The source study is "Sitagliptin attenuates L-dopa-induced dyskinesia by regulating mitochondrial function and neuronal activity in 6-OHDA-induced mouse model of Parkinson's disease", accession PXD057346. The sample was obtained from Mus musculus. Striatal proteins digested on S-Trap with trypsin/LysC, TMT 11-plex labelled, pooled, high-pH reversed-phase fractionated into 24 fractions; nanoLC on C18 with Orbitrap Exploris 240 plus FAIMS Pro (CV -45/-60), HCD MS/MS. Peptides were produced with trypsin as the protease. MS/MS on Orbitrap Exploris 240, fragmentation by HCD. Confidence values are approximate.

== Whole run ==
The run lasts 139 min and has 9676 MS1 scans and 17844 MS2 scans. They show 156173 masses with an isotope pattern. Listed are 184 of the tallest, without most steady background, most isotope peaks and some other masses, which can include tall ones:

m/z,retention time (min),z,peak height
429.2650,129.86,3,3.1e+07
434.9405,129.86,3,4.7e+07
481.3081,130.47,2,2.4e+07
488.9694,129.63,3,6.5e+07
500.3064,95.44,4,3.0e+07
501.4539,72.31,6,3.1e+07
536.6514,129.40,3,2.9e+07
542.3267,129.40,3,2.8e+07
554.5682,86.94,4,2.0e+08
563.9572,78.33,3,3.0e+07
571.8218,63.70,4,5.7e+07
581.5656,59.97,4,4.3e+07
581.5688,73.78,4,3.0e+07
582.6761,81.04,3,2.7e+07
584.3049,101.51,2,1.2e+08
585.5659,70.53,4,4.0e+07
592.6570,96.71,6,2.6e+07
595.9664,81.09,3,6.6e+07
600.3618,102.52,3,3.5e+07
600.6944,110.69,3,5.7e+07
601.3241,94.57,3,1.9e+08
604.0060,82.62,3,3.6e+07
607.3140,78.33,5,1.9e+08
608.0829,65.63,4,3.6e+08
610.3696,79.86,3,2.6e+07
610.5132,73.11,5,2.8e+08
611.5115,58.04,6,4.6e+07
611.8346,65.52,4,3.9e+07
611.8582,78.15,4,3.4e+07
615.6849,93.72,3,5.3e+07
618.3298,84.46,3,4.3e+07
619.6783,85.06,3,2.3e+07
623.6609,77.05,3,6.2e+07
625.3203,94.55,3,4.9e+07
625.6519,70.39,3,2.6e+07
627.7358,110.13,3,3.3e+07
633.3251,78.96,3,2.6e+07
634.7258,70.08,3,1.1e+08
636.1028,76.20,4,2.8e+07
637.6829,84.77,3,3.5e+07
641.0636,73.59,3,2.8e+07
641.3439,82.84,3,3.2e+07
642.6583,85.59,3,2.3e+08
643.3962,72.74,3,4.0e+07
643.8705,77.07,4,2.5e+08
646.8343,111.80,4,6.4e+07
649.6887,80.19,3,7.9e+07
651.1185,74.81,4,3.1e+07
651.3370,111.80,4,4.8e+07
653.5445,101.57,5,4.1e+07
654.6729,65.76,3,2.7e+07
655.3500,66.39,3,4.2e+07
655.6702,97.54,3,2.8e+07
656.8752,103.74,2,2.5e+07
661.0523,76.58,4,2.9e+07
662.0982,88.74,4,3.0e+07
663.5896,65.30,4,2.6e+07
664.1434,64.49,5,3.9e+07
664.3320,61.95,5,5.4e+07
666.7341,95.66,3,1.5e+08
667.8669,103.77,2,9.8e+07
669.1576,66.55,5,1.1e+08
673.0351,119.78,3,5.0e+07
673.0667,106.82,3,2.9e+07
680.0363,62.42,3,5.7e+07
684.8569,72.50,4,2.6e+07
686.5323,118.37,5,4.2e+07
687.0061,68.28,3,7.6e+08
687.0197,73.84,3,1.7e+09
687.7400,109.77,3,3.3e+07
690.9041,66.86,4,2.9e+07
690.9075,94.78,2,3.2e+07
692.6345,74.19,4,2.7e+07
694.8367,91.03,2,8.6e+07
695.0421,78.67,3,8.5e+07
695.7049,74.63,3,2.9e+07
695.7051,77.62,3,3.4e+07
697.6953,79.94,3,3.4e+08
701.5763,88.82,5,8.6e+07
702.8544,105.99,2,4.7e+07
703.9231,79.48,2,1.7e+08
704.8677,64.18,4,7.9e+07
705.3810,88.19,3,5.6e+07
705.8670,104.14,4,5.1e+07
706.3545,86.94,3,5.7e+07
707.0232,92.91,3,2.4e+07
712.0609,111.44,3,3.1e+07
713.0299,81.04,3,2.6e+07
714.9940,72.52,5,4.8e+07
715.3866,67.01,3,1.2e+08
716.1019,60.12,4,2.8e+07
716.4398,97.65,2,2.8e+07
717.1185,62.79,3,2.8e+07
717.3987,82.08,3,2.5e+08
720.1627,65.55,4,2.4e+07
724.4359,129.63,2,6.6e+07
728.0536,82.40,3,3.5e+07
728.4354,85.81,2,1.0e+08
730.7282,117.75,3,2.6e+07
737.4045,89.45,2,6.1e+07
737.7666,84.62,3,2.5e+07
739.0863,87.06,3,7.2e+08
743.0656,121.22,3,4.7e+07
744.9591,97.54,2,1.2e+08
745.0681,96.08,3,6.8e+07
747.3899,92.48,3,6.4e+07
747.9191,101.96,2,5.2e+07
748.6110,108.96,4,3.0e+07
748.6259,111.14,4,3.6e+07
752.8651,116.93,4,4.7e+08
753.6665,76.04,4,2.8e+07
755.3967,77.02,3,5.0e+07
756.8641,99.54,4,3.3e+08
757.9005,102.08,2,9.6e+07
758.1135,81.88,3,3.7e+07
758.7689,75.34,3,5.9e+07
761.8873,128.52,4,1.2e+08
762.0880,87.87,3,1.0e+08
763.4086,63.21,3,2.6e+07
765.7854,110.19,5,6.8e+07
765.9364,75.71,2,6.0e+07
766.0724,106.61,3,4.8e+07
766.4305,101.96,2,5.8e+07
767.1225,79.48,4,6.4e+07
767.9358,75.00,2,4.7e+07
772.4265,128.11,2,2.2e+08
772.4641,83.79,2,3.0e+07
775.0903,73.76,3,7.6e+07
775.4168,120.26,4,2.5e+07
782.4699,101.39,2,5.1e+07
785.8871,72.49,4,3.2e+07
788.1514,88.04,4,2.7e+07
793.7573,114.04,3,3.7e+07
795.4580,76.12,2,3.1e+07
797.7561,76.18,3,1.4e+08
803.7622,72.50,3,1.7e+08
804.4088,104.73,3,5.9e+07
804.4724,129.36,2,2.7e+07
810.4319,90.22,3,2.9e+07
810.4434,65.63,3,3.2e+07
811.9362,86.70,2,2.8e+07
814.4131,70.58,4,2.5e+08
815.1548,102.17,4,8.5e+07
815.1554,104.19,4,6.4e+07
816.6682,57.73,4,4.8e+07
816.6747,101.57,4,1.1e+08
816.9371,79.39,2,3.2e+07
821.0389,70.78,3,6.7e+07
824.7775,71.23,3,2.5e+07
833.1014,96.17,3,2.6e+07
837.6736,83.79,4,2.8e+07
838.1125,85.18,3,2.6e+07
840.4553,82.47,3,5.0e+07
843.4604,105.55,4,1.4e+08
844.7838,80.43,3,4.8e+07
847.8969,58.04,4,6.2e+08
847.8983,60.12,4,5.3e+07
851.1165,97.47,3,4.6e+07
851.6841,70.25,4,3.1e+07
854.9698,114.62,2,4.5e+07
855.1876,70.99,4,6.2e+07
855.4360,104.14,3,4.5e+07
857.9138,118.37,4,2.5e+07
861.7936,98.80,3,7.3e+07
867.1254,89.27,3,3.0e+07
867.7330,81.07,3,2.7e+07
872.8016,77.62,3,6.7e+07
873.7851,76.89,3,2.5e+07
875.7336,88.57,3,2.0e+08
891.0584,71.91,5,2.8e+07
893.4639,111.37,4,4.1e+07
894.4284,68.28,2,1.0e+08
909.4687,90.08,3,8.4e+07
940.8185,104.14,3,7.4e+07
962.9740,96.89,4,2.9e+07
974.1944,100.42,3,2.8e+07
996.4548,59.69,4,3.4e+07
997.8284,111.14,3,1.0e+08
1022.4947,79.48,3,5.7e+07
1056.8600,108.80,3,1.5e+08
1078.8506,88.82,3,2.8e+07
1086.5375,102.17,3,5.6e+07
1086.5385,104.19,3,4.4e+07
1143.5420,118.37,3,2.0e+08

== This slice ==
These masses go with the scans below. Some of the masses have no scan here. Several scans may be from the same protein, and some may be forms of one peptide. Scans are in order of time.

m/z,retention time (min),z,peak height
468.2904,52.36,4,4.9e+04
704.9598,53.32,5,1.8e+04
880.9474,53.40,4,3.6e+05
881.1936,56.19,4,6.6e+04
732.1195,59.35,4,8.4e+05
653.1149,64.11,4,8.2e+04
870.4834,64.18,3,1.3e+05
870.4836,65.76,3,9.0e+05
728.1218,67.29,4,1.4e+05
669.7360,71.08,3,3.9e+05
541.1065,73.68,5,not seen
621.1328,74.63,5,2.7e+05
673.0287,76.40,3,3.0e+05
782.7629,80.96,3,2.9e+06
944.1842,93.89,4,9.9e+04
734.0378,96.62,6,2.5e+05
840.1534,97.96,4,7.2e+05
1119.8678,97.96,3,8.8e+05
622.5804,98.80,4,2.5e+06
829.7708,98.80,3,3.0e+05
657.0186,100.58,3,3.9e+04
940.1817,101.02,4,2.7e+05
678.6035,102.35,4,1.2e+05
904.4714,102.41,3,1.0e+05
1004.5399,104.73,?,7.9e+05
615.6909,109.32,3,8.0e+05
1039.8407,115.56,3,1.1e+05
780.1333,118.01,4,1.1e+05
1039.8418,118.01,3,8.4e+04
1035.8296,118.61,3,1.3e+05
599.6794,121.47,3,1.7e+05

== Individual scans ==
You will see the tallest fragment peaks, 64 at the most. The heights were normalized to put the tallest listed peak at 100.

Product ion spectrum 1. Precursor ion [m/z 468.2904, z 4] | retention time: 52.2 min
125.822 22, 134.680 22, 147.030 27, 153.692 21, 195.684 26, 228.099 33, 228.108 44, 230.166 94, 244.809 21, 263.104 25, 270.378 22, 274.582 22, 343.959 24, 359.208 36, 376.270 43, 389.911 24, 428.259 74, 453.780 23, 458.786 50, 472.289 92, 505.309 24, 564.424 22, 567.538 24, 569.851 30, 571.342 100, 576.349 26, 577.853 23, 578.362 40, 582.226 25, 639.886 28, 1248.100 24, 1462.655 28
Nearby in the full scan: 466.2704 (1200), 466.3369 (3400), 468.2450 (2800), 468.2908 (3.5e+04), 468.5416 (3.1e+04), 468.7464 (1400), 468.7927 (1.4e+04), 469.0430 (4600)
Rank 1: (+229.16)-EIINRVIARAEK(+229.16)
How sure: 0.99
Also possible: -
Source protein: Rabphilin-3A (Rph3a, P47708)
Ions assigned: 230.166 = cleaved tag | 359.208 = b1+ | 376.270 = y1+ | 428.259 = b5++ | 458.786 = y6++ | 472.289 = b2+ | 505.309 = y2+ | 569.851 = b8++ | 576.349 = y3+ | 577.853 = y8-NH3++

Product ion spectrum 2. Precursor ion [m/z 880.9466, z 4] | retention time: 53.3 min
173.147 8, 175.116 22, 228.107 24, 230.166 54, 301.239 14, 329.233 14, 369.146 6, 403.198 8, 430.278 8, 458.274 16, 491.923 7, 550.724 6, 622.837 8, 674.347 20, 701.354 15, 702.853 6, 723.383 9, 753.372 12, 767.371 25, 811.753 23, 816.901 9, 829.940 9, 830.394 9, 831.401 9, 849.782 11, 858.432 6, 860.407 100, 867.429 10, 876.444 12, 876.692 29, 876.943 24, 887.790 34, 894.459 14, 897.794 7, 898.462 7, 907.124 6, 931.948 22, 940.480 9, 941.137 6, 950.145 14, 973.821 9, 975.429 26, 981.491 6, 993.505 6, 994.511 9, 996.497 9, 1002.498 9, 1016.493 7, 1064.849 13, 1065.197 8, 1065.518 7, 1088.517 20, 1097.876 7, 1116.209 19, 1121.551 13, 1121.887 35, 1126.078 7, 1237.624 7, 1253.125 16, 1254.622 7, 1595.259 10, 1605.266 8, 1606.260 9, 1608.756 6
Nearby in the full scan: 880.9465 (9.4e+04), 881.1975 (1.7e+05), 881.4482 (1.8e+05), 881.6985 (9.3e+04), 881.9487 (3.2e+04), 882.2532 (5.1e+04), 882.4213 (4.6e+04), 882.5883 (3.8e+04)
Rank 1: (+229.16)-VENEEGK(+229.16)C(+57.02)EVTEVNK(+229.16)LDGEASINNR
How sure: 0.99
Also possible: -
Source protein: Activator of 90 kDa heat shock protein ATPase homolog 1 (Ahsa1, Q8BK64)
Ions assigned: 175.116 = y1+ | 230.166 = cleaved tag | 301.239 = a1+ | 329.233 = b1+ | 403.198 = y3+ | 430.278 = a2+ | 458.274 = b2+ | 622.837 = b7++ | 674.347 = y6+ | 701.354 = b4+ | 702.853 = b8++ | 723.383 = y11++ | 767.371 = b9++ | 811.753 = b15+++ | 816.901 = b10++ | 829.940 = y13++ | 830.394 = b5+ | 831.401 = b5+ isotope | 860.407 = y8+ | 867.429 = b11++ | 876.444 = precursor-H2O++++ | 876.692 = precursor-NH3++++ | 876.943 = precursor-NH3++++ isotope | 887.790 = b17+++ | 894.459 = y14++ | 897.794 = y20+++ | 931.948 = b12++ | 975.429 = y9+ | 994.511 = y16++ | 1002.498 = b21+++ | 1064.849 = y24+++ | 1088.517 = y10+

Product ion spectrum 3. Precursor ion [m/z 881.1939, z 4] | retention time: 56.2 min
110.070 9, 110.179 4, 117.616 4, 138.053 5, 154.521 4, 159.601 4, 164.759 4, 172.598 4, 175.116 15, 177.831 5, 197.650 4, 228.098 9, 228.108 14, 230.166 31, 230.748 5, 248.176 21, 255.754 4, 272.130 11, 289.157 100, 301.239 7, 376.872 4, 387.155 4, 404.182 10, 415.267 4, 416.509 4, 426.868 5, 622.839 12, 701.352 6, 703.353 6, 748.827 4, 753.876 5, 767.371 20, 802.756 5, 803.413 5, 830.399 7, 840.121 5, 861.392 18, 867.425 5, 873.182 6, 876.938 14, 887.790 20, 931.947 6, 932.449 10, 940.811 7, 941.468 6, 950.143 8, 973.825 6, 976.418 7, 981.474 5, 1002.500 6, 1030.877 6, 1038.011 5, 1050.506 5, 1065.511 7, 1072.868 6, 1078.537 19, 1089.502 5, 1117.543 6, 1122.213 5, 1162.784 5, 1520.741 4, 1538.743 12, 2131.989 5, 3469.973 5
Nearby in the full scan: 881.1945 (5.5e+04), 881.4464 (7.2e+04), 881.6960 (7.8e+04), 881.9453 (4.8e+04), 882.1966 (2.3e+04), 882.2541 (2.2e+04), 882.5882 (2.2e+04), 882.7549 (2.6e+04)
Compared with scan 2, this peptide measures about 0.99 Da heavier. Recurring here: scan 2's b5+, b7++, b9++, b11++, b12++, b17+++, b21+++ and y1+. Shifted by that mass: scan 2's y3+ to 404.182, y8+ to 861.392, y9+ to 976.418, y10+ to 1089.502.
Rank 1: (+229.16)-VENEEGK(+229.16)C(+57.02)EVTEVNK(+229.16)LDGEASIN(+0.98)NR
How sure: 0.90
Also possible: -
Source protein: Activator of 90 kDa heat shock protein ATPase homolog 1 (Ahsa1, Q8BK64)
Ions assigned: 175.116 = y1+ | 230.166 = cleaved tag | 272.130 = y2-NH3+ | 289.157 = y2+ | 301.239 = a1+ | 387.155 = y3-NH3+ | 404.182 = y3+ | 622.839 = b7++ | 701.352 = b4+ | 767.371 = b9++ | 830.399 = b5+ | 861.392 = y8+ | 867.425 = b11++ | 876.938 = precursor-NH3++++ | 887.790 = b17+++ | 931.947 = b12++ | 932.449 = b12++ isotope | 976.418 = y9+ | 981.474 = b13++ | 1002.500 = b21+++ | 1078.537 = b23+++ | 1089.502 = y10+

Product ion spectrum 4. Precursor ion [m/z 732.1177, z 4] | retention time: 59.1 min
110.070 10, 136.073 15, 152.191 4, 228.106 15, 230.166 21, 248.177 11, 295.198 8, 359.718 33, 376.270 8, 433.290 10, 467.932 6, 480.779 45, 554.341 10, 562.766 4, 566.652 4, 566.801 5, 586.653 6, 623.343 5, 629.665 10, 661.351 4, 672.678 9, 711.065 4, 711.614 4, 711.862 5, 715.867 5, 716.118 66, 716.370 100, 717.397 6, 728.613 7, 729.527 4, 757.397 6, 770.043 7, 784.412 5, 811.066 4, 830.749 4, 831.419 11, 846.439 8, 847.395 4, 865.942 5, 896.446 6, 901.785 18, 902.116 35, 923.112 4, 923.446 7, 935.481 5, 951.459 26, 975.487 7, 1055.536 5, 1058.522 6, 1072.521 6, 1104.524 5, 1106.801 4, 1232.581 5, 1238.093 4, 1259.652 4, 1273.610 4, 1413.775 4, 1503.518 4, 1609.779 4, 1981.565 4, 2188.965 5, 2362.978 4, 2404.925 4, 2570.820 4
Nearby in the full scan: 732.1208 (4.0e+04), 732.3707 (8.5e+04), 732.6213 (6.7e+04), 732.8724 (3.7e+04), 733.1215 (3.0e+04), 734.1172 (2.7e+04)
Rank 1: (+229.16)-GM(+15.99)ALYEEEQVERIGDIEERGK(+229.16)
How sure: 0.99
Also possible: -
Source protein: Rabphilin-3A (Rph3a, P47708)
Ions assigned: 136.073 = immonium Y | 230.166 = cleaved tag | 295.198 = y3++ | 359.718 = y4++ | 376.270 = y1+ | 433.290 = y2+ | 467.932 = y10+++ | 480.779 = y6++ | 554.341 = b4-CH4SO+ | 566.801 = y8++ | 586.653 = y13+++ | 623.343 = y9++ | 629.665 = y14+++ | 672.678 = y15+++ | 716.118 = precursor-CH4SO++++ | 716.370 = precursor-CH4SO++++ isotope | 717.397 = b5-CH4SO+ | 757.397 = y11-NH3++ | 770.043 = y17+++ | 831.419 = y19+++ | 846.439 = b6-CH4SO+ | 935.481 = y14-NH3++ | 975.487 = b7-CH4SO+ | 1104.524 = b17++ | 1232.581 = b9-CH4SO+ | 1238.093 = b19-H2O++

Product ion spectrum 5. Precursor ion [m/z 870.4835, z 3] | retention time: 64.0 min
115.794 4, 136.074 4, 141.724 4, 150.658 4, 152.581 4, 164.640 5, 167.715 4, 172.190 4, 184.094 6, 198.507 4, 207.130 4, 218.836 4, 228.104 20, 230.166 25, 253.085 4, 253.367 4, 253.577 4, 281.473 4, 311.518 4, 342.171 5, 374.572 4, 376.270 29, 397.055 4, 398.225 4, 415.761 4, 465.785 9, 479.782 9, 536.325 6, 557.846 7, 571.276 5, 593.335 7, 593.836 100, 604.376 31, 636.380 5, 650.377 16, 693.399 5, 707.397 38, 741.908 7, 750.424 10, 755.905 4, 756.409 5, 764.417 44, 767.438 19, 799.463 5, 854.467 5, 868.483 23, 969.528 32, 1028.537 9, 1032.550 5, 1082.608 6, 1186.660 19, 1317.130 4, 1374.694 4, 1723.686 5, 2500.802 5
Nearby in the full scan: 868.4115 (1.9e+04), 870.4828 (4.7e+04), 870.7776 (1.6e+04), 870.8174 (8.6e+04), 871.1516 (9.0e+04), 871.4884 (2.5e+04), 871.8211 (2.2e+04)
Rank 1: (+229.16)-NK(+229.16)QELDINNITTYK(+100.02)K(+229.16)
How sure: 0.90
Also possible: -
Source protein: Calbindin (Calb1, P12658)
Ions assigned: 136.074 = immonium Y | 230.166 = cleaved tag | 342.171 = internal-INN | 376.270 = y1+ | 479.782 = b4++ | 536.325 = b5++ | 593.836 = b6++ | 604.376 = y2+ | 650.377 = b7++ | 707.397 = b8++ | 755.905 = b9-NH3++ | 756.409 = b9-NH3++ isotope | 764.417 = b9++ | 767.438 = y3+ | 868.483 = y4+ | 969.528 = y5+ | 1082.608 = y6+ | 1186.660 = b6+

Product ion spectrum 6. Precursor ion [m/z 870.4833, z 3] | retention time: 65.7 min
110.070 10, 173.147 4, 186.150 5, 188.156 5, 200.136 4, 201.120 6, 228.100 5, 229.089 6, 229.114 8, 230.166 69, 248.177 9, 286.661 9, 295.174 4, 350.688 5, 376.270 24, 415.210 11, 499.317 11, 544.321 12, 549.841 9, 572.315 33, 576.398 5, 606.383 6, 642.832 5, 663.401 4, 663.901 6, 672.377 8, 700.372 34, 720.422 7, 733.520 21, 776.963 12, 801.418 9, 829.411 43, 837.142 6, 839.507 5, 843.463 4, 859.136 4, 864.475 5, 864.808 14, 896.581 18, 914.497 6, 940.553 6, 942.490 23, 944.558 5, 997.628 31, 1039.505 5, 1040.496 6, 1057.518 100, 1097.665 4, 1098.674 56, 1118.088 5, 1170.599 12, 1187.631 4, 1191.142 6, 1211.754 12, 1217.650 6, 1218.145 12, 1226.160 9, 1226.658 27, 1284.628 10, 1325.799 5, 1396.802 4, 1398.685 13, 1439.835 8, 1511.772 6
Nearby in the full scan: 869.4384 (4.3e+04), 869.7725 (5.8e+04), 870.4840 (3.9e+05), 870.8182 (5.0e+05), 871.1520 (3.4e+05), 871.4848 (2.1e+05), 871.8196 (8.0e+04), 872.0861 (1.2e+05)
Rank 1: (+229.16)-NK(+100.02)QELDINNITTYK(+229.16)K(+229.16)
How sure: 0.90
Also possible: -
Source protein: Calbindin (Calb1, P12658)
Ions assigned: 201.120 = internal-LD-CO | 229.089 = internal-NN | 229.114 = internal-LD | 230.166 = cleaved tag | 286.661 = b2++ | 350.688 = b3++ | 376.270 = y1+ | 415.210 = b4++ | 499.317 = y4++ | 544.321 = a2+ | 549.841 = y5++ | 572.315 = b2+ | 606.383 = y6++ | 663.401 = y7++ | 663.901 = y7++ isotope | 672.377 = a3+ | 700.372 = b3+ | 720.422 = y8++ | 733.520 = y2+ | 776.963 = y9++ | 801.418 = a4+ | 829.411 = b4+ | 864.475 = precursor-H2O+++ | 864.808 = precursor-NH3+++ | 896.581 = y3+ | 914.497 = a5+ | 942.490 = b5+ | 997.628 = y4+ | 1039.505 = b6-H2O+ | 1040.496 = b6-NH3+ | 1057.518 = b6+ | 1098.674 = y5+ | 1170.599 = b7+ | 1211.754 = y6+ | 1325.799 = y7+ | 1398.685 = b9+ | 1439.835 = y8+ | 1511.772 = b10+

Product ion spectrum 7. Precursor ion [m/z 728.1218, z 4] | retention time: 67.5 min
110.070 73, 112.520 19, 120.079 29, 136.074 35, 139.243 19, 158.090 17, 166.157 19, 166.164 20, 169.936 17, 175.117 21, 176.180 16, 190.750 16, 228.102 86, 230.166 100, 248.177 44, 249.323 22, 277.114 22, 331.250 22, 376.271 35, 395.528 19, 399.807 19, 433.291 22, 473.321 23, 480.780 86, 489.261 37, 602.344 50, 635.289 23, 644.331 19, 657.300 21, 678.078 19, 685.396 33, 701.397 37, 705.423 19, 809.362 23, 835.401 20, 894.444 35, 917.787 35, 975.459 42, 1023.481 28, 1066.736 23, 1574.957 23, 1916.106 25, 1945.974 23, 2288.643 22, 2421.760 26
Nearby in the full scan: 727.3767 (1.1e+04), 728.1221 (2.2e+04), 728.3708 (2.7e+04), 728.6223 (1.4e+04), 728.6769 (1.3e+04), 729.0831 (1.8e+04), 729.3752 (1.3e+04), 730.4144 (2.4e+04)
Against scan 4, the neutral mass is about 15.98 Da lighter. Shared peaks include that scan's y1+, y2+ and y6++.
Rank 1: (+229.16)-GMALYEEEQVERIGDIEERGK(+229.16)
How sure: 0.90
Also possible: -
Source protein: Rabphilin-3A (Rph3a, P47708)
Ions assigned: 136.074 = immonium Y | 230.166 = cleaved tag | 376.271 = y1+ | 433.291 = y2+ | 480.780 = y6++ | 489.261 = b3+ | 602.344 = b4+ | 701.397 = y10++ | 894.444 = b6+ | 975.459 = b15++ | 1023.481 = b7+

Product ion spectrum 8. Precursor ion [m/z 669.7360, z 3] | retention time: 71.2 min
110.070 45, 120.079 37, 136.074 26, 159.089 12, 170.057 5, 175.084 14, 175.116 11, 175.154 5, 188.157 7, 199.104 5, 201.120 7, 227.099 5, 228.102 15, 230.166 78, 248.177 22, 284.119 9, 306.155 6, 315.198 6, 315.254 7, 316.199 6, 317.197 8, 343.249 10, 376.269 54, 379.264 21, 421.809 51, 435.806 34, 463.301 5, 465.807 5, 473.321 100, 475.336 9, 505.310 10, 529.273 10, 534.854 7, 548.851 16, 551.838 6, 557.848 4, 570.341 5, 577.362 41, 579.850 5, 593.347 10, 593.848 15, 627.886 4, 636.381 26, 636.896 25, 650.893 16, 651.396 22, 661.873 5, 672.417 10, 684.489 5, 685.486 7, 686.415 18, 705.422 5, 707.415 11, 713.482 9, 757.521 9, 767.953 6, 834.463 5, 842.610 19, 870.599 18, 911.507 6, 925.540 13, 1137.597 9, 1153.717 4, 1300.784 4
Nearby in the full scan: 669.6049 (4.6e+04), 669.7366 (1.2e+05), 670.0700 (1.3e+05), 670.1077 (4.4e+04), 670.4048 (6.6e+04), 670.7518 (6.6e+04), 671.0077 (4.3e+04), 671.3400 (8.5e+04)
Rank 1: (+229.16)-IK(+229.16)GLPEGFAYPK(+229.16)
How sure: 0.99
Also possible: -
Source protein: Sulfide:quinone oxidoreductase, mitochondrial (Sqor, Q9R112)
Ions assigned: 120.079 = immonium F | 136.074 = immonium Y | 199.104 = internal-PE-CO | 227.099 = internal-PE | 230.166 = cleaved tag | 284.119 = internal-PEG | 315.254 = a1+ | 343.249 = b1+ | 376.269 = y1+ | 379.264 = b3++ | 435.806 = b4++ | 473.321 = y2+ | 548.851 = b6++ | 577.362 = b7++ | 636.381 = y3+ | 650.893 = b8++ | 651.396 = b8++ isotope | 686.415 = b9++ | 707.415 = y4+ | 757.521 = b3+ | 842.610 = a4+ | 870.599 = b4+ | 911.507 = y6+ | 1137.597 = y8+ | 1153.717 = b7+ | 1300.784 = b8+

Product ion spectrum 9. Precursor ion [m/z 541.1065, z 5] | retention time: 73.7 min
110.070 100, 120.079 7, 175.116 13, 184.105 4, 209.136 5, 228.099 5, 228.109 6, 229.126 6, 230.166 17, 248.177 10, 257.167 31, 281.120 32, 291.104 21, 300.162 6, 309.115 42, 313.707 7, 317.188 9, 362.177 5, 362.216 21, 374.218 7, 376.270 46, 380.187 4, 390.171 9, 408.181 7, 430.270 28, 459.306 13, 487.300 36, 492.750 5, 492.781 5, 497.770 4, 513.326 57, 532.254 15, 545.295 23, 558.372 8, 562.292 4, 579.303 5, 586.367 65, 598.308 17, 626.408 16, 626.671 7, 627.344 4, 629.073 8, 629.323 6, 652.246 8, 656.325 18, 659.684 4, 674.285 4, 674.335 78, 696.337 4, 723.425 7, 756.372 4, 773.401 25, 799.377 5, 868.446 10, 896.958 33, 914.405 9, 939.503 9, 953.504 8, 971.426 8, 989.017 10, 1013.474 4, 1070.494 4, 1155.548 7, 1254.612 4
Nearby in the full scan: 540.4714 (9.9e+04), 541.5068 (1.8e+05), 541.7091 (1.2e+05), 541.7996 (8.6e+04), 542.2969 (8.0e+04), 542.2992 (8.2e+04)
Rank 1: (+229.16)-SGLVHVGDELREVN(+0.98)GIAVLHK(+229.16)
How sure: 0.90
Also possible: -
Source protein: MAGUK p55 subfamily member 3 (Mpp3, O88910)
Ions assigned: 110.070 = immonium H | 230.166 = cleaved tag | 257.167 = y2++ | 313.707 = y3++ | 362.216 = b5++ | 374.218 = b2+ | 376.270 = y1+ | 459.306 = a3+ | 487.300 = b3+ | 497.770 = b8++ | 513.326 = y2+ | 558.372 = a4+ | 562.292 = b9++ | 579.303 = b14+++ | 586.367 = b4+ | 598.308 = b15+++ | 626.408 = y3+ | 627.344 = y15+++ | 659.684 = b17+++ | 723.425 = b5+ | 868.446 = b14++ | 896.958 = b15++ | 953.504 = b16++ | 989.017 = b17++

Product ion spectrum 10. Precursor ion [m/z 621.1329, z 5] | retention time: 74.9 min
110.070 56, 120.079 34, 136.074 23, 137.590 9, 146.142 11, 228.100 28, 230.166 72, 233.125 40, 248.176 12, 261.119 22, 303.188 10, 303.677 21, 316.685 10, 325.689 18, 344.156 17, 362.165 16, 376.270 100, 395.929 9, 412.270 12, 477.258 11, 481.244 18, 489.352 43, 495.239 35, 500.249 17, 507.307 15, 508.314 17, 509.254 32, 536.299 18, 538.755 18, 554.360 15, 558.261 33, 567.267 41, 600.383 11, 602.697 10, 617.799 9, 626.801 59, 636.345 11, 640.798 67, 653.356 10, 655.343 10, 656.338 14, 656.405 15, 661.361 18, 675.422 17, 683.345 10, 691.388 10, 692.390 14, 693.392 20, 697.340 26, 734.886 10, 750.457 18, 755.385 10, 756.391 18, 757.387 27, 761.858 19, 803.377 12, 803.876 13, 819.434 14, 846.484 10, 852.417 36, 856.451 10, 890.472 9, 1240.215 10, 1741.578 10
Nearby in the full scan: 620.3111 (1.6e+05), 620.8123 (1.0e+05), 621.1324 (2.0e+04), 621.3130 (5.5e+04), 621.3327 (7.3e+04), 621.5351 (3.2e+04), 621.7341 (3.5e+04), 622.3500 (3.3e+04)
Rank 1: K(+229.16)YDTDHSGFIETEELK(+229.16)NFLK(+229.16)
How sure: 0.75
Also possible: (+229.16)-KYDTDHSGFIETEELK(+229.16)NFLK(+229.16) - 0.25
Source protein: Calbindin (Calb1, P12658)
Ions assigned for the leading candidate: 110.070 = immonium H | 120.079 = immonium F | 136.074 = immonium Y | 230.166 = cleaved tag | 376.270 = y1+ | 489.352 = y2+ | 495.239 = b6++ | 538.755 = b7++ | 554.360 = y5++ | 558.261 = b8-H2O++ | 567.267 = b8++ | 600.383 = internal-ELK(+229.16) | 636.345 = b3+ | 640.798 = b9++ | 675.422 = y7++ | 697.340 = b10++ | 750.457 = y4+ | 761.858 = b11++ | 803.377 = b12-H2O++ | 803.876 = b12-NH3++ | 852.417 = b5+

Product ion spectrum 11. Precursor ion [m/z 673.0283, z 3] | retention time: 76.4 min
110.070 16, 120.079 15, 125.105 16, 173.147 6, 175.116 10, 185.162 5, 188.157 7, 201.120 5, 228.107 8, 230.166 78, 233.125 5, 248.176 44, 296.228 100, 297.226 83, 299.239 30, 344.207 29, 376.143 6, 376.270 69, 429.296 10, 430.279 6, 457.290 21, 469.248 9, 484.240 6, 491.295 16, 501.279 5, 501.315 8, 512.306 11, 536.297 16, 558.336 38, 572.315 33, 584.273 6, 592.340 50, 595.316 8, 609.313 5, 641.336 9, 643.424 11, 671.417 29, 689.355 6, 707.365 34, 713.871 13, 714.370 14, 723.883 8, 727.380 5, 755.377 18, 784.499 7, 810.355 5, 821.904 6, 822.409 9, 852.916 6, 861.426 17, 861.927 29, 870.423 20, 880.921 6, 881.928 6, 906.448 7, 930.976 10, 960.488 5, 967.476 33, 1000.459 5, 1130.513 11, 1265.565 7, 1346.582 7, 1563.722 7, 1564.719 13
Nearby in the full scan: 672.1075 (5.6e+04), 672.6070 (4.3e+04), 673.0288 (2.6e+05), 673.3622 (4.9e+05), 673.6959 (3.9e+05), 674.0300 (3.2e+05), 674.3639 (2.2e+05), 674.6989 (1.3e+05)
Rank 1: none found

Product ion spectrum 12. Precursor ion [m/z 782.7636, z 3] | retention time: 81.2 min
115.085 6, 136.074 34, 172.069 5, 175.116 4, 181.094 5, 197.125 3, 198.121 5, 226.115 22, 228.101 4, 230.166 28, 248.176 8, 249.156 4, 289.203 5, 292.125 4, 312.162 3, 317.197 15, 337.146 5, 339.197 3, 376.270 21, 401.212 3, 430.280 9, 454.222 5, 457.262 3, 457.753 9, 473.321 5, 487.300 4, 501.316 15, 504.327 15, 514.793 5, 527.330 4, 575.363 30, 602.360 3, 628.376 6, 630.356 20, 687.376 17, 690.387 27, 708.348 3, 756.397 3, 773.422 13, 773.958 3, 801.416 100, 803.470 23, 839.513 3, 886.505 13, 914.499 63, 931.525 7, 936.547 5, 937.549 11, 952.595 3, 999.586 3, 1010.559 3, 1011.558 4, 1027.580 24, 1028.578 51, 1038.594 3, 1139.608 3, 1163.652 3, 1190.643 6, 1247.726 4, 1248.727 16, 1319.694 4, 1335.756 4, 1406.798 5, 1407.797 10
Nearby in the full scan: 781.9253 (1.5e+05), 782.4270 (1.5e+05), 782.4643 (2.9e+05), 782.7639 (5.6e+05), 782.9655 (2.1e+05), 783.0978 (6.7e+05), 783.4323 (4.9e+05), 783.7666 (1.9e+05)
Rank 1: (+229.16)-SLAEGNLLYQPQLDAQK(+229.16)
How sure: 0.99
Also possible: -
Source protein: Vacuolar protein sorting-associated protein 37B (Vps37b, Q8R0J7)
Ions assigned: 136.074 = immonium Y | 172.069 = internal-GN | 198.121 = internal-QP-CO | 226.115 = internal-QP | 230.166 = cleaved tag | 289.203 = a1+ | 292.125 = internal-YQ | 317.197 = b1+ | 339.197 = internal-PQL | 376.270 = y1+ | 430.280 = b2+ | 454.222 = internal-PQLD | 457.262 = y6-H2O++ | 457.753 = y6-NH3++ | 473.321 = a3+ | 487.300 = y2-NH3+ | 501.316 = b3+ | 504.327 = y2+ | 514.793 = y7++ | 575.363 = y3+ | 602.360 = a4+ | 630.356 = b4+ | 687.376 = b5+ | 690.387 = y4+ | 773.422 = a6+ | 801.416 = b6+ | 803.470 = y5+ | 886.505 = a7+ | 914.499 = b7+ | 931.525 = y6+ | 999.586 = a8+ | 1010.559 = b8-NH3+ | 1011.558 = y7-NH3+ | 1027.580 = b8+ | 1028.578 = y7+ | 1139.608 = y8-NH3+ | 1190.643 = b9+ | 1319.694 = y9+

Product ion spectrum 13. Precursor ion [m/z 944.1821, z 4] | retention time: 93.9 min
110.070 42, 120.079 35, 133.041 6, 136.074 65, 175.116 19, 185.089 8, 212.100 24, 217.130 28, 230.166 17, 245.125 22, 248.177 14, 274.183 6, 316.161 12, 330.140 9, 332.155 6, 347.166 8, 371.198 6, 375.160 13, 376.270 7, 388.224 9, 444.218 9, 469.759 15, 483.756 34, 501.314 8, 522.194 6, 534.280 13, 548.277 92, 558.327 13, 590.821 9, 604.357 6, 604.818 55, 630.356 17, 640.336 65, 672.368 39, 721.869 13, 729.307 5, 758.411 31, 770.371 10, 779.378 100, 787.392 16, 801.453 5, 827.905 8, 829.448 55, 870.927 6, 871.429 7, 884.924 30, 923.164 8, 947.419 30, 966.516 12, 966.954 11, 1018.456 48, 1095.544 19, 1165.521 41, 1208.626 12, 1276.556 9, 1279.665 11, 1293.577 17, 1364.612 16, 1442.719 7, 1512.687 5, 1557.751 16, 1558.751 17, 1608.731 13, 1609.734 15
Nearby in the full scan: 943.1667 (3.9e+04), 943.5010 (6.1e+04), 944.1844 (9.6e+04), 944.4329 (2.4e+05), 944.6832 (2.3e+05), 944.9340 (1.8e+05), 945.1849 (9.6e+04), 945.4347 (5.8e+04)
Rank 1: (+229.16)-SIAEQAHELAYDPNYM(+15.99)SPFAQFAC(+57.02)DNGLNVR
How sure: 0.99
Also possible: -
Source protein: Protein phosphatase PTC7 homolog (Pptc7, Q6NVE9)
Ions assigned: 110.070 = immonium H | 120.079 = immonium F | 133.041 = immonium C(cam) | 136.074 = immonium Y | 175.116 = y1+ | 185.089 = internal-SP | 212.100 = internal-PN | 217.130 = internal-PF-CO | 230.166 = cleaved tag | 245.125 = internal-PF | 274.183 = y2+ | 316.161 = internal-PFA | 332.155 = internal-SPF | 347.166 = internal-FAQ | 371.198 = y3-NH3+ | 375.160 = internal-PNY | 388.224 = y3+ | 444.218 = internal-PFAQ | 483.756 = b7++ | 501.314 = b3+ | 522.194 = internal-PNYM(+15.99) | 548.277 = b8++ | 558.327 = y5+ | 604.818 = b9++ | 630.356 = b4+ | 640.336 = b10++ | 672.368 = y6+ | 721.869 = b11++ | 758.411 = b5+ | 770.371 = y7-NH3+ | 779.378 = b12++ | 787.392 = y7+ | 801.453 = a6+ | 827.905 = b13++ | 829.448 = b6+ | 884.924 = b14++ | 947.419 = y8+ | 1018.456 = y9+ | 1095.544 = b8+ | 1165.521 = y10+ | 1208.626 = b9+ | 1276.556 = y11-NH3+ | 1279.665 = b10+ | 1293.577 = y11+ | 1364.612 = y12+ | 1442.719 = b11+ | 1557.751 = b12+ | 1558.751 = b12+ isotope | 1608.731 = y14+ | 1609.734 = y14+ isotope

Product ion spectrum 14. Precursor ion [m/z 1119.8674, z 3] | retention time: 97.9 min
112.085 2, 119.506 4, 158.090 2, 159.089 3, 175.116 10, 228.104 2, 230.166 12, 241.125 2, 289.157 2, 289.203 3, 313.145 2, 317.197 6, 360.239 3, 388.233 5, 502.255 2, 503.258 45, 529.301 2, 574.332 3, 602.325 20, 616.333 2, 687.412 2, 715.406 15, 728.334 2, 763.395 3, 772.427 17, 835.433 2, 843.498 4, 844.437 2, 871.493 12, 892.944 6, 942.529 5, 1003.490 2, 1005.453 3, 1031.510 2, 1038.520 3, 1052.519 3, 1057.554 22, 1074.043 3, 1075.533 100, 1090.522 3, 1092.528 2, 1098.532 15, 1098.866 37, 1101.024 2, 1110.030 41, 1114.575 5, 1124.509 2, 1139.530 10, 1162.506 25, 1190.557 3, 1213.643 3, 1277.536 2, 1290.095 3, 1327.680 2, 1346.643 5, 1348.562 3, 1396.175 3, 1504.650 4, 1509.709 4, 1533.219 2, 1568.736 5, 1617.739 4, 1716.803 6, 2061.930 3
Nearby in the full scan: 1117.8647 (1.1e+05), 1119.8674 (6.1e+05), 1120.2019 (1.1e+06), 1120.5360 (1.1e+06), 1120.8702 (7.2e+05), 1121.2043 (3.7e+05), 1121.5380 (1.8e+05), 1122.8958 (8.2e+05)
Rank 1: (+229.16)-SADVLGVADGVGGWRDYGVDPSQFSGTLM(+15.99)R
How sure: 0.99
Also possible: -
Source protein: Protein phosphatase PTC7 homolog (Pptc7, Q6NVE9)
Ions assigned: 112.085 = immonium R-NH3 | 158.090 = y1-NH3+ | 159.089 = immonium W | 175.116 = y1+ | 230.166 = cleaved tag | 289.203 = a1+ | 313.145 = internal-PSQ | 317.197 = b1+ | 360.239 = a2+ | 388.233 = b2+ | 503.258 = b3+ | 529.301 = y5-CH4SO+ | 574.332 = a4+ | 602.325 = b4+ | 616.333 = y6-CH4SO+ | 687.412 = a5+ | 715.406 = b5+ | 763.395 = y7-CH4SO+ | 772.427 = b6+ | 835.433 = b15++ | 843.498 = a7+ | 871.493 = b7+ | 892.944 = b16++ | 942.529 = b8+ | 1052.519 = b19++ | 1057.554 = b9+ | 1075.533 = y10-CH4SO+ | 1098.532 = precursor-CH4SO+++ | 1098.866 = precursor-CH4SO+++ isotope | 1101.024 = b20-H2O++ | 1110.030 = b20++ | 1114.575 = b10+ | 1139.530 = y10+ | 1190.557 = y11-CH4SO+ | 1213.643 = b11+ | 1327.680 = b13+ | 1346.643 = y13-CH4SO+ | 1509.709 = b28-H2O++

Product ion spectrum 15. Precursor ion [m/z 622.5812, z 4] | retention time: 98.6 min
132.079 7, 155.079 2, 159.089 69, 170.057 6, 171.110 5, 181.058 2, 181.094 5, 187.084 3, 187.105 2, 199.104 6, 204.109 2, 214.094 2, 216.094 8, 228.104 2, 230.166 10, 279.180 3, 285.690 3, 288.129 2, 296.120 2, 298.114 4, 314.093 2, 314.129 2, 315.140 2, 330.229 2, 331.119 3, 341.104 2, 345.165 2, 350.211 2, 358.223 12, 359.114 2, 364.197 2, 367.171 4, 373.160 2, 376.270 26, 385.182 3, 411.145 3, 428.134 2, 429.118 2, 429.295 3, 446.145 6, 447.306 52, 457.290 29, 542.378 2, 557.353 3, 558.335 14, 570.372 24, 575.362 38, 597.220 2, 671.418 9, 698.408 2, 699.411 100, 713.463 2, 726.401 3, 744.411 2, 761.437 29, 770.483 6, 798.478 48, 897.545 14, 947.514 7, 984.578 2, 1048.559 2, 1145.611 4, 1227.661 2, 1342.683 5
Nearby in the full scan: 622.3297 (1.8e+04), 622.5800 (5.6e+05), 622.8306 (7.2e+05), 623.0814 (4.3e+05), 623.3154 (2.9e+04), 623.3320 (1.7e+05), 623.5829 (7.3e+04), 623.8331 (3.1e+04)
Rank 1: (+229.16)-QVLEVVSQDDPTWWQAK(+229.16)
How sure: 0.99
Also possible: -
Source protein: MAGUK p55 subfamily member 3 (Mpp3, O88910)
Ions assigned: 159.089 = immonium W | 171.110 = internal-PT-CO | 181.094 = internal-PT-H2O | 187.105 = internal-VS | 199.104 = internal-PT | 216.094 = internal-SQ | 230.166 = cleaved tag | 288.129 = internal-TW | 296.120 = internal-DPT-H2O | 314.129 = internal-DPT | 315.140 = internal-WQ | 330.229 = a1+ | 331.119 = internal-SQD | 345.165 = internal-WW-CO | 358.223 = b1+ | 359.114 = internal-QDD | 367.171 = internal-PTW-H2O | 373.160 = internal-WW | 376.270 = y1+ | 385.182 = internal-PTW | 429.295 = a2+ | 446.145 = internal-SQDD | 447.306 = y2+ | 457.290 = b2+ | 542.378 = a3+ | 557.353 = y3-H2O+ | 558.335 = y3-NH3+ | 570.372 = b3+ | 575.362 = y3+ | 671.418 = a4+ | 699.411 = b4+ | 744.411 = y4-NH3+ | 761.437 = y4+ | 770.483 = a5+ | 798.478 = b5+ | 897.545 = b6+ | 947.514 = y5+ | 984.578 = b7+ | 1048.559 = y6+ | 1145.611 = y7+ | 1227.661 = b9+ | 1342.683 = b10+

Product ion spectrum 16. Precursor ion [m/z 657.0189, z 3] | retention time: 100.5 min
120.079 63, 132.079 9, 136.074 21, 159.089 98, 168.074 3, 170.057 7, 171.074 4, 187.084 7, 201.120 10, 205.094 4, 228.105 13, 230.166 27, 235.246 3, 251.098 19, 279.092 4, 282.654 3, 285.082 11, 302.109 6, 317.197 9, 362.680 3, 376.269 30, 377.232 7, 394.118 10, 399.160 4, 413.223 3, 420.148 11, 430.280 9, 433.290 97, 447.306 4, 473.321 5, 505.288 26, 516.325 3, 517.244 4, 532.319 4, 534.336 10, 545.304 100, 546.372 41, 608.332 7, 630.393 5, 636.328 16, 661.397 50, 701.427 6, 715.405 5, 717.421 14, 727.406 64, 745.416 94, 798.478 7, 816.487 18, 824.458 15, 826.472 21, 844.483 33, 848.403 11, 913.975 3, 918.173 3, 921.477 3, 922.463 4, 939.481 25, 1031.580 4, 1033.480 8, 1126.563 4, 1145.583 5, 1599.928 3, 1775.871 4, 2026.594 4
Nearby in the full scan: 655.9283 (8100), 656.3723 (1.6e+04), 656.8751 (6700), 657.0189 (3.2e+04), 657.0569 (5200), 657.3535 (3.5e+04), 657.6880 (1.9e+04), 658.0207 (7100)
Rank 1: (+229.16)-SLDISVWDYDIGK(+229.16)
How sure: 0.99
Also possible: -
Source protein: Rabphilin-3A (Rph3a, P47708)
Ions assigned: 136.074 = immonium Y | 159.089 = immonium W | 201.120 = internal-IS | 230.166 = cleaved tag | 251.098 = internal-DY-CO | 279.092 = internal-DY | 302.109 = internal-WD | 317.197 = b1+ | 376.269 = y1+ | 394.118 = internal-DYD | 430.280 = b2+ | 433.290 = y2+ | 545.304 = b3+ | 546.372 = y3+ | 661.397 = y4+ | 717.421 = a5+ | 727.406 = b5-H2O+ | 745.416 = b5+ | 816.487 = a6+ | 824.458 = y5+ | 826.472 = b6-H2O+ | 844.483 = b6+ | 921.477 = y6-H2O+ | 922.463 = y6-NH3+ | 939.481 = y6+ | 1145.583 = b8+

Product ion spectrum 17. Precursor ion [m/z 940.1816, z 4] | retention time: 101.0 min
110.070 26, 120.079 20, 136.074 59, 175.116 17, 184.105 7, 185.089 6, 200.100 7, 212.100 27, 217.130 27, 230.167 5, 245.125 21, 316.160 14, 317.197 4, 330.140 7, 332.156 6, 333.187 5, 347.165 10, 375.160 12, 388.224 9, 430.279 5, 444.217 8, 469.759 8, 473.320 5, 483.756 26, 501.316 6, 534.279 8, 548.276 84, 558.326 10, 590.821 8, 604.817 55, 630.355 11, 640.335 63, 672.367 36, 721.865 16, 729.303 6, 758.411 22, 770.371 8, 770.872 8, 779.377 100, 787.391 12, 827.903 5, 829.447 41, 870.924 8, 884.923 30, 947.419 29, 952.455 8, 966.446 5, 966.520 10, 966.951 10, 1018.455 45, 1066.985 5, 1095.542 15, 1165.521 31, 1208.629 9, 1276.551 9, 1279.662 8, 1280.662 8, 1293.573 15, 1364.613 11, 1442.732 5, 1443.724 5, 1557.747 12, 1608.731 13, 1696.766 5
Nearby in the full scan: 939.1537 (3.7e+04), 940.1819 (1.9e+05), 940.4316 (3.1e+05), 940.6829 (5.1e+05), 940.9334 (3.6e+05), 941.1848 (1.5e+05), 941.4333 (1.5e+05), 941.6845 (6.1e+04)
Relative to scan 13, this peptide measures about 16.00 Da lighter. Recurring here: that scan's y6+, y7+, y8+, y9+, y10+, y11+, y12+ and y14+.
Rank 1: (+229.16)-SIAEQAHELAYDPNYMSPFAQFAC(+57.02)DNGLNVR
How sure: 0.99
Also possible: -
Source protein: Protein phosphatase PTC7 homolog (Pptc7, Q6NVE9)
Ions assigned: 110.070 = immonium H | 120.079 = immonium F | 136.074 = immonium Y | 175.116 = y1+ | 184.105 = internal-PN-CO | 185.089 = internal-SP | 200.100 = internal-QA | 212.100 = internal-PN | 217.130 = internal-PF-CO | 230.167 = cleaved tag | 245.125 = internal-PF | 316.160 = internal-PFA | 317.197 = b1+ | 332.156 = internal-SPF | 347.165 = internal-FAQ | 375.160 = internal-PNY | 388.224 = y3+ | 430.279 = b2+ | 444.217 = internal-PFAQ | 473.320 = a3+ | 483.756 = b7++ | 501.316 = b3+ | 548.276 = b8++ | 558.326 = y5+ | 604.817 = b9++ | 630.355 = b4+ | 640.335 = b10++ | 672.367 = y6+ | 721.865 = b11++ | 758.411 = b5+ | 770.371 = y7-NH3+ | 779.377 = b12++ | 787.391 = y7+ | 827.903 = b13++ | 829.447 = b6+ | 884.923 = b14++ | 947.419 = y8+ | 966.446 = b15++ | 966.951 = b15++ isotope | 1018.455 = y9+ | 1066.985 = b17-NH3++ | 1095.542 = b8+ | 1165.521 = y10+ | 1208.629 = b9+ | 1276.551 = y11-NH3+ | 1279.662 = b10+ | 1280.662 = b10+ isotope | 1293.573 = y11+ | 1364.613 = y12+ | 1442.732 = b11+ | 1443.724 = b11+ isotope | 1557.747 = b12+ | 1608.731 = y14+

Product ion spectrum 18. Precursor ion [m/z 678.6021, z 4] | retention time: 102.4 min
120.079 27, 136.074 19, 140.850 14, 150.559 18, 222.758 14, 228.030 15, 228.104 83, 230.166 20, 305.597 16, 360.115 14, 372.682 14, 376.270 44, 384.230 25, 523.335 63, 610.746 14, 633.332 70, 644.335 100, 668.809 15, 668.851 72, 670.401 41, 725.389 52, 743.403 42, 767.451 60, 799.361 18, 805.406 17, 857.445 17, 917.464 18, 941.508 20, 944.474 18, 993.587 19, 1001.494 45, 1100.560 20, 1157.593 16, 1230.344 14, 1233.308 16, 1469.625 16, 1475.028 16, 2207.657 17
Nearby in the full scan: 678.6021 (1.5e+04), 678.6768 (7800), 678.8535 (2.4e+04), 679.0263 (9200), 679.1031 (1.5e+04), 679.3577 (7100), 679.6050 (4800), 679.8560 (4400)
Rank 1: (+229.16)-VEGEVNSGVGQDGSLLSSPFFK(+229.16)
How sure: 0.99
Also possible: -
Source protein: Predicted gene, 58354 (Gm58354, A0AAQ4VMW9)
Ions assigned: 120.079 = immonium F | 230.166 = cleaved tag | 376.270 = y1+ | 384.230 = y4++ | 523.335 = y2+ | 644.335 = b4+ | 670.401 = y3+ | 725.389 = b5-H2O+ | 743.403 = b5+ | 767.451 = y4+ | 857.445 = b6+ | 941.508 = y6+ | 944.474 = b7+ | 1001.494 = b8+ | 1100.560 = b9+

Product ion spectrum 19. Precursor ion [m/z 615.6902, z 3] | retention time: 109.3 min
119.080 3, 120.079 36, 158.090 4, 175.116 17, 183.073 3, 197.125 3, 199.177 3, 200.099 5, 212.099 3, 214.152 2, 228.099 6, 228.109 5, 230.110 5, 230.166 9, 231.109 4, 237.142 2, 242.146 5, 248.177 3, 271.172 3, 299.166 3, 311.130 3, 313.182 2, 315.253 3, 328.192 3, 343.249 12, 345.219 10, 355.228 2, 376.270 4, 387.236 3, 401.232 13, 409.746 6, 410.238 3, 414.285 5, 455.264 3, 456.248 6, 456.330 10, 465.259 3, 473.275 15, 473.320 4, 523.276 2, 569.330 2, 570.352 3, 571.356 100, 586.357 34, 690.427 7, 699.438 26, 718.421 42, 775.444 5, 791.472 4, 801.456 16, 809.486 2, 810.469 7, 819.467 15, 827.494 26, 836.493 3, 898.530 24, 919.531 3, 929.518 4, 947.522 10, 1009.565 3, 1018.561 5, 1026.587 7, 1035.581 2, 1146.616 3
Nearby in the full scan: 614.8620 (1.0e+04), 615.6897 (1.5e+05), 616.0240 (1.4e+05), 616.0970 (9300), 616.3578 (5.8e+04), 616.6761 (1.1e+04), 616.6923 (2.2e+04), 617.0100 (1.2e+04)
Rank 1: (+229.16)-LLDFTQAQLLQGLR
How sure: 0.99
Also possible: -
Source protein: Neuroblastoma amplified sequence (Nbas, E9Q411)
Ions assigned: 120.079 = immonium F | 158.090 = y1-NH3+ | 175.116 = y1+ | 200.099 = internal-QA | 212.099 = internal-TQ-H2O | 214.152 = internal-QL-CO | 230.110 = internal-TQ | 230.166 = cleaved tag | 237.142 = y4++ | 242.146 = internal-QL | 271.172 = y2-NH3+ | 299.166 = internal-LQG | 313.182 = internal-AQL | 315.253 = a1+ | 328.192 = y3-NH3+ | 343.249 = b1+ | 345.219 = y3+ | 355.228 = internal-QLL | 455.264 = y4-H2O+ | 456.248 = y4-NH3+ | 456.330 = b2+ | 473.275 = y4+ | 569.330 = y5-NH3+ | 571.356 = b3+ | 586.357 = y5+ | 690.427 = a4+ | 699.438 = y6+ | 718.421 = b4+ | 791.472 = a5+ | 801.456 = b5-H2O+ | 810.469 = y7-NH3+ | 819.467 = b5+ | 827.494 = y7+ | 898.530 = y8+ | 919.531 = a6+ | 929.518 = b6-H2O+ | 947.522 = b6+ | 1009.565 = y9-NH3+ | 1018.561 = b7+ | 1026.587 = y9+ | 1146.616 = b8+

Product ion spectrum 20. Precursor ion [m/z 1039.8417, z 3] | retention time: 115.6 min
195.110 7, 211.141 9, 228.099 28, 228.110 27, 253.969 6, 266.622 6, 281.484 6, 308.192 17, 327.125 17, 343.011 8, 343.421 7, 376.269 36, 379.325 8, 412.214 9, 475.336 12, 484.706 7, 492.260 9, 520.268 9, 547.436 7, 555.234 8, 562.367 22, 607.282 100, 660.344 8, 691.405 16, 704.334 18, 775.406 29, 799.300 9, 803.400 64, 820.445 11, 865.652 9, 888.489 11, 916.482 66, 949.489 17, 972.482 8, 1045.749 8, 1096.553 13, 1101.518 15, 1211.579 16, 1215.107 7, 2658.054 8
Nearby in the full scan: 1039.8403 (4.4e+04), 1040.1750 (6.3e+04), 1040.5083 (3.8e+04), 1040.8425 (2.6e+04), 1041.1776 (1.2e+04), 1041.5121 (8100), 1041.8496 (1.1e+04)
Rank 1: (+229.16)-N(+0.98)FDPVLPPLPDNIDEDFEEESVK(+229.16)
How sure: 0.95
Also possible: -
Source protein: MAGUK p55 subfamily member 3 (Mpp3, O88910)
Ions assigned: 195.110 = internal-PP | 211.141 = internal-LP | 308.192 = internal-LPP | 327.125 = internal-PDN | 376.269 = y1+ | 475.336 = y2+ | 492.260 = b2+ | 520.268 = internal-PPLPD | 555.234 = internal-PDNID | 562.367 = y3+ | 607.282 = b3+ | 691.405 = y4+ | 704.334 = b4+ | 775.406 = a5+ | 803.400 = b5+ | 820.445 = y5+ | 888.489 = a6+ | 916.482 = b6+ | 949.489 = y6+ | 1096.553 = y7+ | 1101.518 = y17++ | 1211.579 = y8+

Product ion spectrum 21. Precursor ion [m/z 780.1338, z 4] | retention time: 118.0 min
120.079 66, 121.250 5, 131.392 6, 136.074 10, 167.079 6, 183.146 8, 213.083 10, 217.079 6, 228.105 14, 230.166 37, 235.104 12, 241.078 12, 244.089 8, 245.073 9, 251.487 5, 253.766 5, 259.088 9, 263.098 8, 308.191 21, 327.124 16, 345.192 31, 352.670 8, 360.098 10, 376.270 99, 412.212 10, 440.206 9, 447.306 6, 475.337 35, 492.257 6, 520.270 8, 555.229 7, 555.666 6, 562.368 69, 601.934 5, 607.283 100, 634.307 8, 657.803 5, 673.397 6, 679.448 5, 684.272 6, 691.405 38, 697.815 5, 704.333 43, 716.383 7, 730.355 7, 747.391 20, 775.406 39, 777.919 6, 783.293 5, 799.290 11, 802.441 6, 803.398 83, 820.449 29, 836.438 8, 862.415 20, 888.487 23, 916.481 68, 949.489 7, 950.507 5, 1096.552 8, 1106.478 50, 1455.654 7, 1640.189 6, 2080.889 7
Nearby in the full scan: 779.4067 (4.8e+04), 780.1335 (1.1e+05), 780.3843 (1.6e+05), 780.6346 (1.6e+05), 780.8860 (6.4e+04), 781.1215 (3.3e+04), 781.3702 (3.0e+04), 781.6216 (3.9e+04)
The same neutral mass as scan 20, at another charge, but 2 min later. The peaks in common include that scan's b6+, y1+, y2+, y3+, y4+, y5+, y6+ and y7+.
Rank 1: (+229.16)-N(+0.98)FDPVLPPLPDNIDEDFEEESVK(+229.16)
How sure: 0.99
Also possible: -
Source protein: MAGUK p55 subfamily member 3 (Mpp3, O88910)
Ions assigned: 120.079 = immonium F | 213.083 = internal-DP | 217.079 = internal-ES | 230.166 = cleaved tag | 235.104 = internal-FD-CO | 241.078 = internal-EE-H2O | 245.073 = internal-DE | 259.088 = internal-EE | 263.098 = internal-FD | 308.191 = internal-LPP | 327.124 = internal-PDN | 345.192 = b1+ | 360.098 = internal-DED | 376.270 = y1+ | 440.206 = internal-LPDN | 475.337 = y2+ | 492.257 = b2+ | 520.270 = internal-PPLPD | 555.229 = internal-PDNID | 562.368 = y3+ | 607.283 = b3+ | 634.307 = internal-PPLPDN | 673.397 = y4-H2O+ | 684.272 = internal-PDNIDE | 691.405 = y4+ | 704.333 = b4+ | 775.406 = a5+ | 802.441 = y5-H2O+ | 803.398 = b5+ | 820.449 = y5+ | 888.487 = a6+ | 916.481 = b6+ | 949.489 = y6+ | 1096.552 = y7+ | 1455.654 = y10+

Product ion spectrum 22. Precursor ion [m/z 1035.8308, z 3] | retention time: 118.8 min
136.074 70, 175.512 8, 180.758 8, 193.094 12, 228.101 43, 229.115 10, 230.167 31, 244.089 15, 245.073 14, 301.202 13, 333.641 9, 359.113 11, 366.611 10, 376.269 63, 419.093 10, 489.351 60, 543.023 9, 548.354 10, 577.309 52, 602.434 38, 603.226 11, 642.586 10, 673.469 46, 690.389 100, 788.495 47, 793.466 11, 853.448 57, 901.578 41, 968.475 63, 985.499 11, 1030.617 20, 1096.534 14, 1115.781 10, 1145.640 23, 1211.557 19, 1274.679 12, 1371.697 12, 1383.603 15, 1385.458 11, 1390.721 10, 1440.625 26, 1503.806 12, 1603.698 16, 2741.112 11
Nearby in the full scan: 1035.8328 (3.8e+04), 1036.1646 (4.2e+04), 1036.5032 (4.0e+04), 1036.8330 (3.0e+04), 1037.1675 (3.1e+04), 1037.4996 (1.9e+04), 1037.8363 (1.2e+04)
Rank 1: (+229.16)-AFELYDQDGN(+0.98)GYIDEN(+0.98)ELDALLK(+229.16)
How sure: 0.98
Also possible: -
Source protein: Calbindin (Calb1, P12658)
Ions assigned: 136.074 = immonium Y | 229.115 = internal-ID | 230.167 = cleaved tag | 244.089 = internal-DQ | 245.073 = internal-DE | 301.202 = b1+ | 359.113 = internal-DQD | 376.269 = y1+ | 489.351 = y2+ | 577.309 = b3+ | 602.434 = y3+ | 673.469 = y4+ | 690.389 = b4+ | 788.495 = y5+ | 853.448 = b5+ | 901.578 = y6+ | 968.475 = b6+ | 1030.617 = y7+ | 1096.534 = b7+ | 1145.640 = y8+ | 1211.557 = b8+ | 1274.679 = y9+ | 1371.697 = y10-H2O+ | 1383.603 = b10+ | 1440.625 = b11+ | 1603.698 = b12+

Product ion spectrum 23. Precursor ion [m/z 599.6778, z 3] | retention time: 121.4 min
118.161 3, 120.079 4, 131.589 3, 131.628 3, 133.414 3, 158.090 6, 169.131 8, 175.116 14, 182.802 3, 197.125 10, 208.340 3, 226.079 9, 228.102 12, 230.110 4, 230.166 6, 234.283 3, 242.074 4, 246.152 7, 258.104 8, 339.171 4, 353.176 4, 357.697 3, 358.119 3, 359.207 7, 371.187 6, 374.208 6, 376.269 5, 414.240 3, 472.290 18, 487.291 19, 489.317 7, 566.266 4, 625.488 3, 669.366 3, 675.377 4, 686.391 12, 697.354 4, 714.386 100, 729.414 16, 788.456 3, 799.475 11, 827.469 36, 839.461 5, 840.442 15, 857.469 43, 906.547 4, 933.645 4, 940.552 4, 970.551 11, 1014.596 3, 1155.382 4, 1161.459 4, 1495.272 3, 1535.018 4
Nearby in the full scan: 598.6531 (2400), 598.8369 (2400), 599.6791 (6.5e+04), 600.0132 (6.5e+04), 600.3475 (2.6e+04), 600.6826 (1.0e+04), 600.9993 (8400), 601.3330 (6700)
Rank 1: (+229.16)-ELQNLIQELLQAR
How sure: 0.99
Also possible: -
Source protein: Calbindin (Calb1, P12658)
Ions assigned: 158.090 = y1-NH3+ | 175.116 = y1+ | 230.110 = internal-QE-CO | 230.166 = cleaved tag | 246.152 = y2+ | 258.104 = internal-QE | 353.176 = internal-IQE-H2O | 359.207 = b1+ | 371.187 = internal-IQE | 374.208 = y3+ | 472.290 = b2+ | 487.291 = y4+ | 686.391 = a4+ | 697.354 = b4-NH3+ | 714.386 = b4+ | 729.414 = y6+ | 799.475 = a5+ | 827.469 = b5+ | 839.461 = y7-H2O+ | 840.442 = y7-NH3+ | 857.469 = y7+ | 940.552 = b6+ | 970.551 = y8+

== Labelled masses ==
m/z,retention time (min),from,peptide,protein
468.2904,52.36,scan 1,(+229.16)-EIINRVIARAEK(+229.16),Rph3a
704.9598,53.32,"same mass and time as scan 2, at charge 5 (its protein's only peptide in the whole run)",(+229.16)-VENEEGK(+229.16)C(+57.02)EVTEVNK(+229.16)LDGEASINNR,Ahsa1 (rests on one peptide)
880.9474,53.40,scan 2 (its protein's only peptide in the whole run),(+229.16)-VENEEGK(+229.16)C(+57.02)EVTEVNK(+229.16)LDGEASINNR,Ahsa1 (rests on one peptide)
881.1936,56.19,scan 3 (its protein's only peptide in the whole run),(+229.16)-VENEEGK(+229.16)C(+57.02)EVTEVNK(+229.16)LDGEASIN(+0.98)NR,Ahsa1 (rests on one peptide)
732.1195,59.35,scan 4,(+229.16)-GM(+15.99)ALYEEEQVERIGDIEERGK(+229.16),Rph3a
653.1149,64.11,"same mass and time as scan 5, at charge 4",(+229.16)-NK(+229.16)QELDINNITTYK(+100.02)K(+229.16),Calb1
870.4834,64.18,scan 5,(+229.16)-NK(+229.16)QELDINNITTYK(+100.02)K(+229.16),Calb1
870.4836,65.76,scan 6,(+229.16)-NK(+100.02)QELDINNITTYK(+229.16)K(+229.16),Calb1
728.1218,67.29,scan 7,(+229.16)-GMALYEEEQVERIGDIEERGK(+229.16),Rph3a
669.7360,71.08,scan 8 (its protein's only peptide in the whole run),(+229.16)-IK(+229.16)GLPEGFAYPK(+229.16),Sqor (rests on one peptide)
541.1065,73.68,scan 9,(+229.16)-SGLVHVGDELREVN(+0.98)GIAVLHK(+229.16),Mpp3
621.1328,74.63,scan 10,K(+229.16)YDTDHSGFIETEELK(+229.16)NFLK(+229.16) (site uncertain),Calb1
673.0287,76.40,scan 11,not assigned,-
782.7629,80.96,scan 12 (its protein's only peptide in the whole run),(+229.16)-SLAEGNLLYQPQLDAQK(+229.16),Vps37b (rests on one peptide)
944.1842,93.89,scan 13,(+229.16)-SIAEQAHELAYDPNYM(+15.99)SPFAQFAC(+57.02)DNGLNVR,Pptc7
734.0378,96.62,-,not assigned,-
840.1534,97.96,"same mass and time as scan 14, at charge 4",(+229.16)-SADVLGVADGVGGWRDYGVDPSQFSGTLM(+15.99)R,Pptc7
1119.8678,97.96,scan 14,(+229.16)-SADVLGVADGVGGWRDYGVDPSQFSGTLM(+15.99)R,Pptc7
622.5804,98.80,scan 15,(+229.16)-QVLEVVSQDDPTWWQAK(+229.16),Mpp3
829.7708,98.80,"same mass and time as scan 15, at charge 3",(+229.16)-QVLEVVSQDDPTWWQAK(+229.16),Mpp3
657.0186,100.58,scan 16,(+229.16)-SLDISVWDYDIGK(+229.16),Rph3a
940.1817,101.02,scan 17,(+229.16)-SIAEQAHELAYDPNYMSPFAQFAC(+57.02)DNGLNVR,Pptc7
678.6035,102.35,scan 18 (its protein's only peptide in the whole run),(+229.16)-VEGEVNSGVGQDGSLLSSPFFK(+229.16),"Predicted gene, 58354 (A0AAQ4VMW9) (rests on one peptide)"
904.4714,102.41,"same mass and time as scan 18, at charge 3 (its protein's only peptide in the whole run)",(+229.16)-VEGEVNSGVGQDGSLLSSPFFK(+229.16),"Predicted gene, 58354 (A0AAQ4VMW9) (rests on one peptide)"
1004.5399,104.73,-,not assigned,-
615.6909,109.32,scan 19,(+229.16)-LLDFTQAQLLQGLR,Nbas
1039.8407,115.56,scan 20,(+229.16)-N(+0.98)FDPVLPPLPDNIDEDFEEESVK(+229.16),Mpp3
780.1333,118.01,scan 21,(+229.16)-N(+0.98)FDPVLPPLPDNIDEDFEEESVK(+229.16),Mpp3
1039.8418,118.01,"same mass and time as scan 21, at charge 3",(+229.16)-N(+0.98)FDPVLPPLPDNIDEDFEEESVK(+229.16),Mpp3
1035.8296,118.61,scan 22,(+229.16)-AFELYDQDGN(+0.98)GYIDEN(+0.98)ELDALLK(+229.16),Calb1
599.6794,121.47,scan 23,(+229.16)-ELQNLIQELLQAR,Calb1

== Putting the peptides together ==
- Scans 1, 4, 7 and 16: 3 peptides of Rabphilin-3A (Rph3a, P47708). These scans cover residues 52-63, 520-540 and 621-633 of its 681 residues.
- Scans 5, 6, 10, 22 and 23: 4 peptides of Calbindin (Calb1, P12658). These scans cover residues 35-47, 109-128, 194-216 and 222-236 of its 261 residues.
- Scans 9, 15, 20 and 21: 3 peptides of MAGUK p55 subfamily member 3 (Mpp3, O88910). These scans cover residues 114-136, 174-194 and 258-274 of its 568 residues.
- Scans 13, 14 and 17: 2 peptides of Protein phosphatase PTC7 homolog (Pptc7, Q6NVE9). These scans cover residues 76-105 and 261-291 of its 310 residues.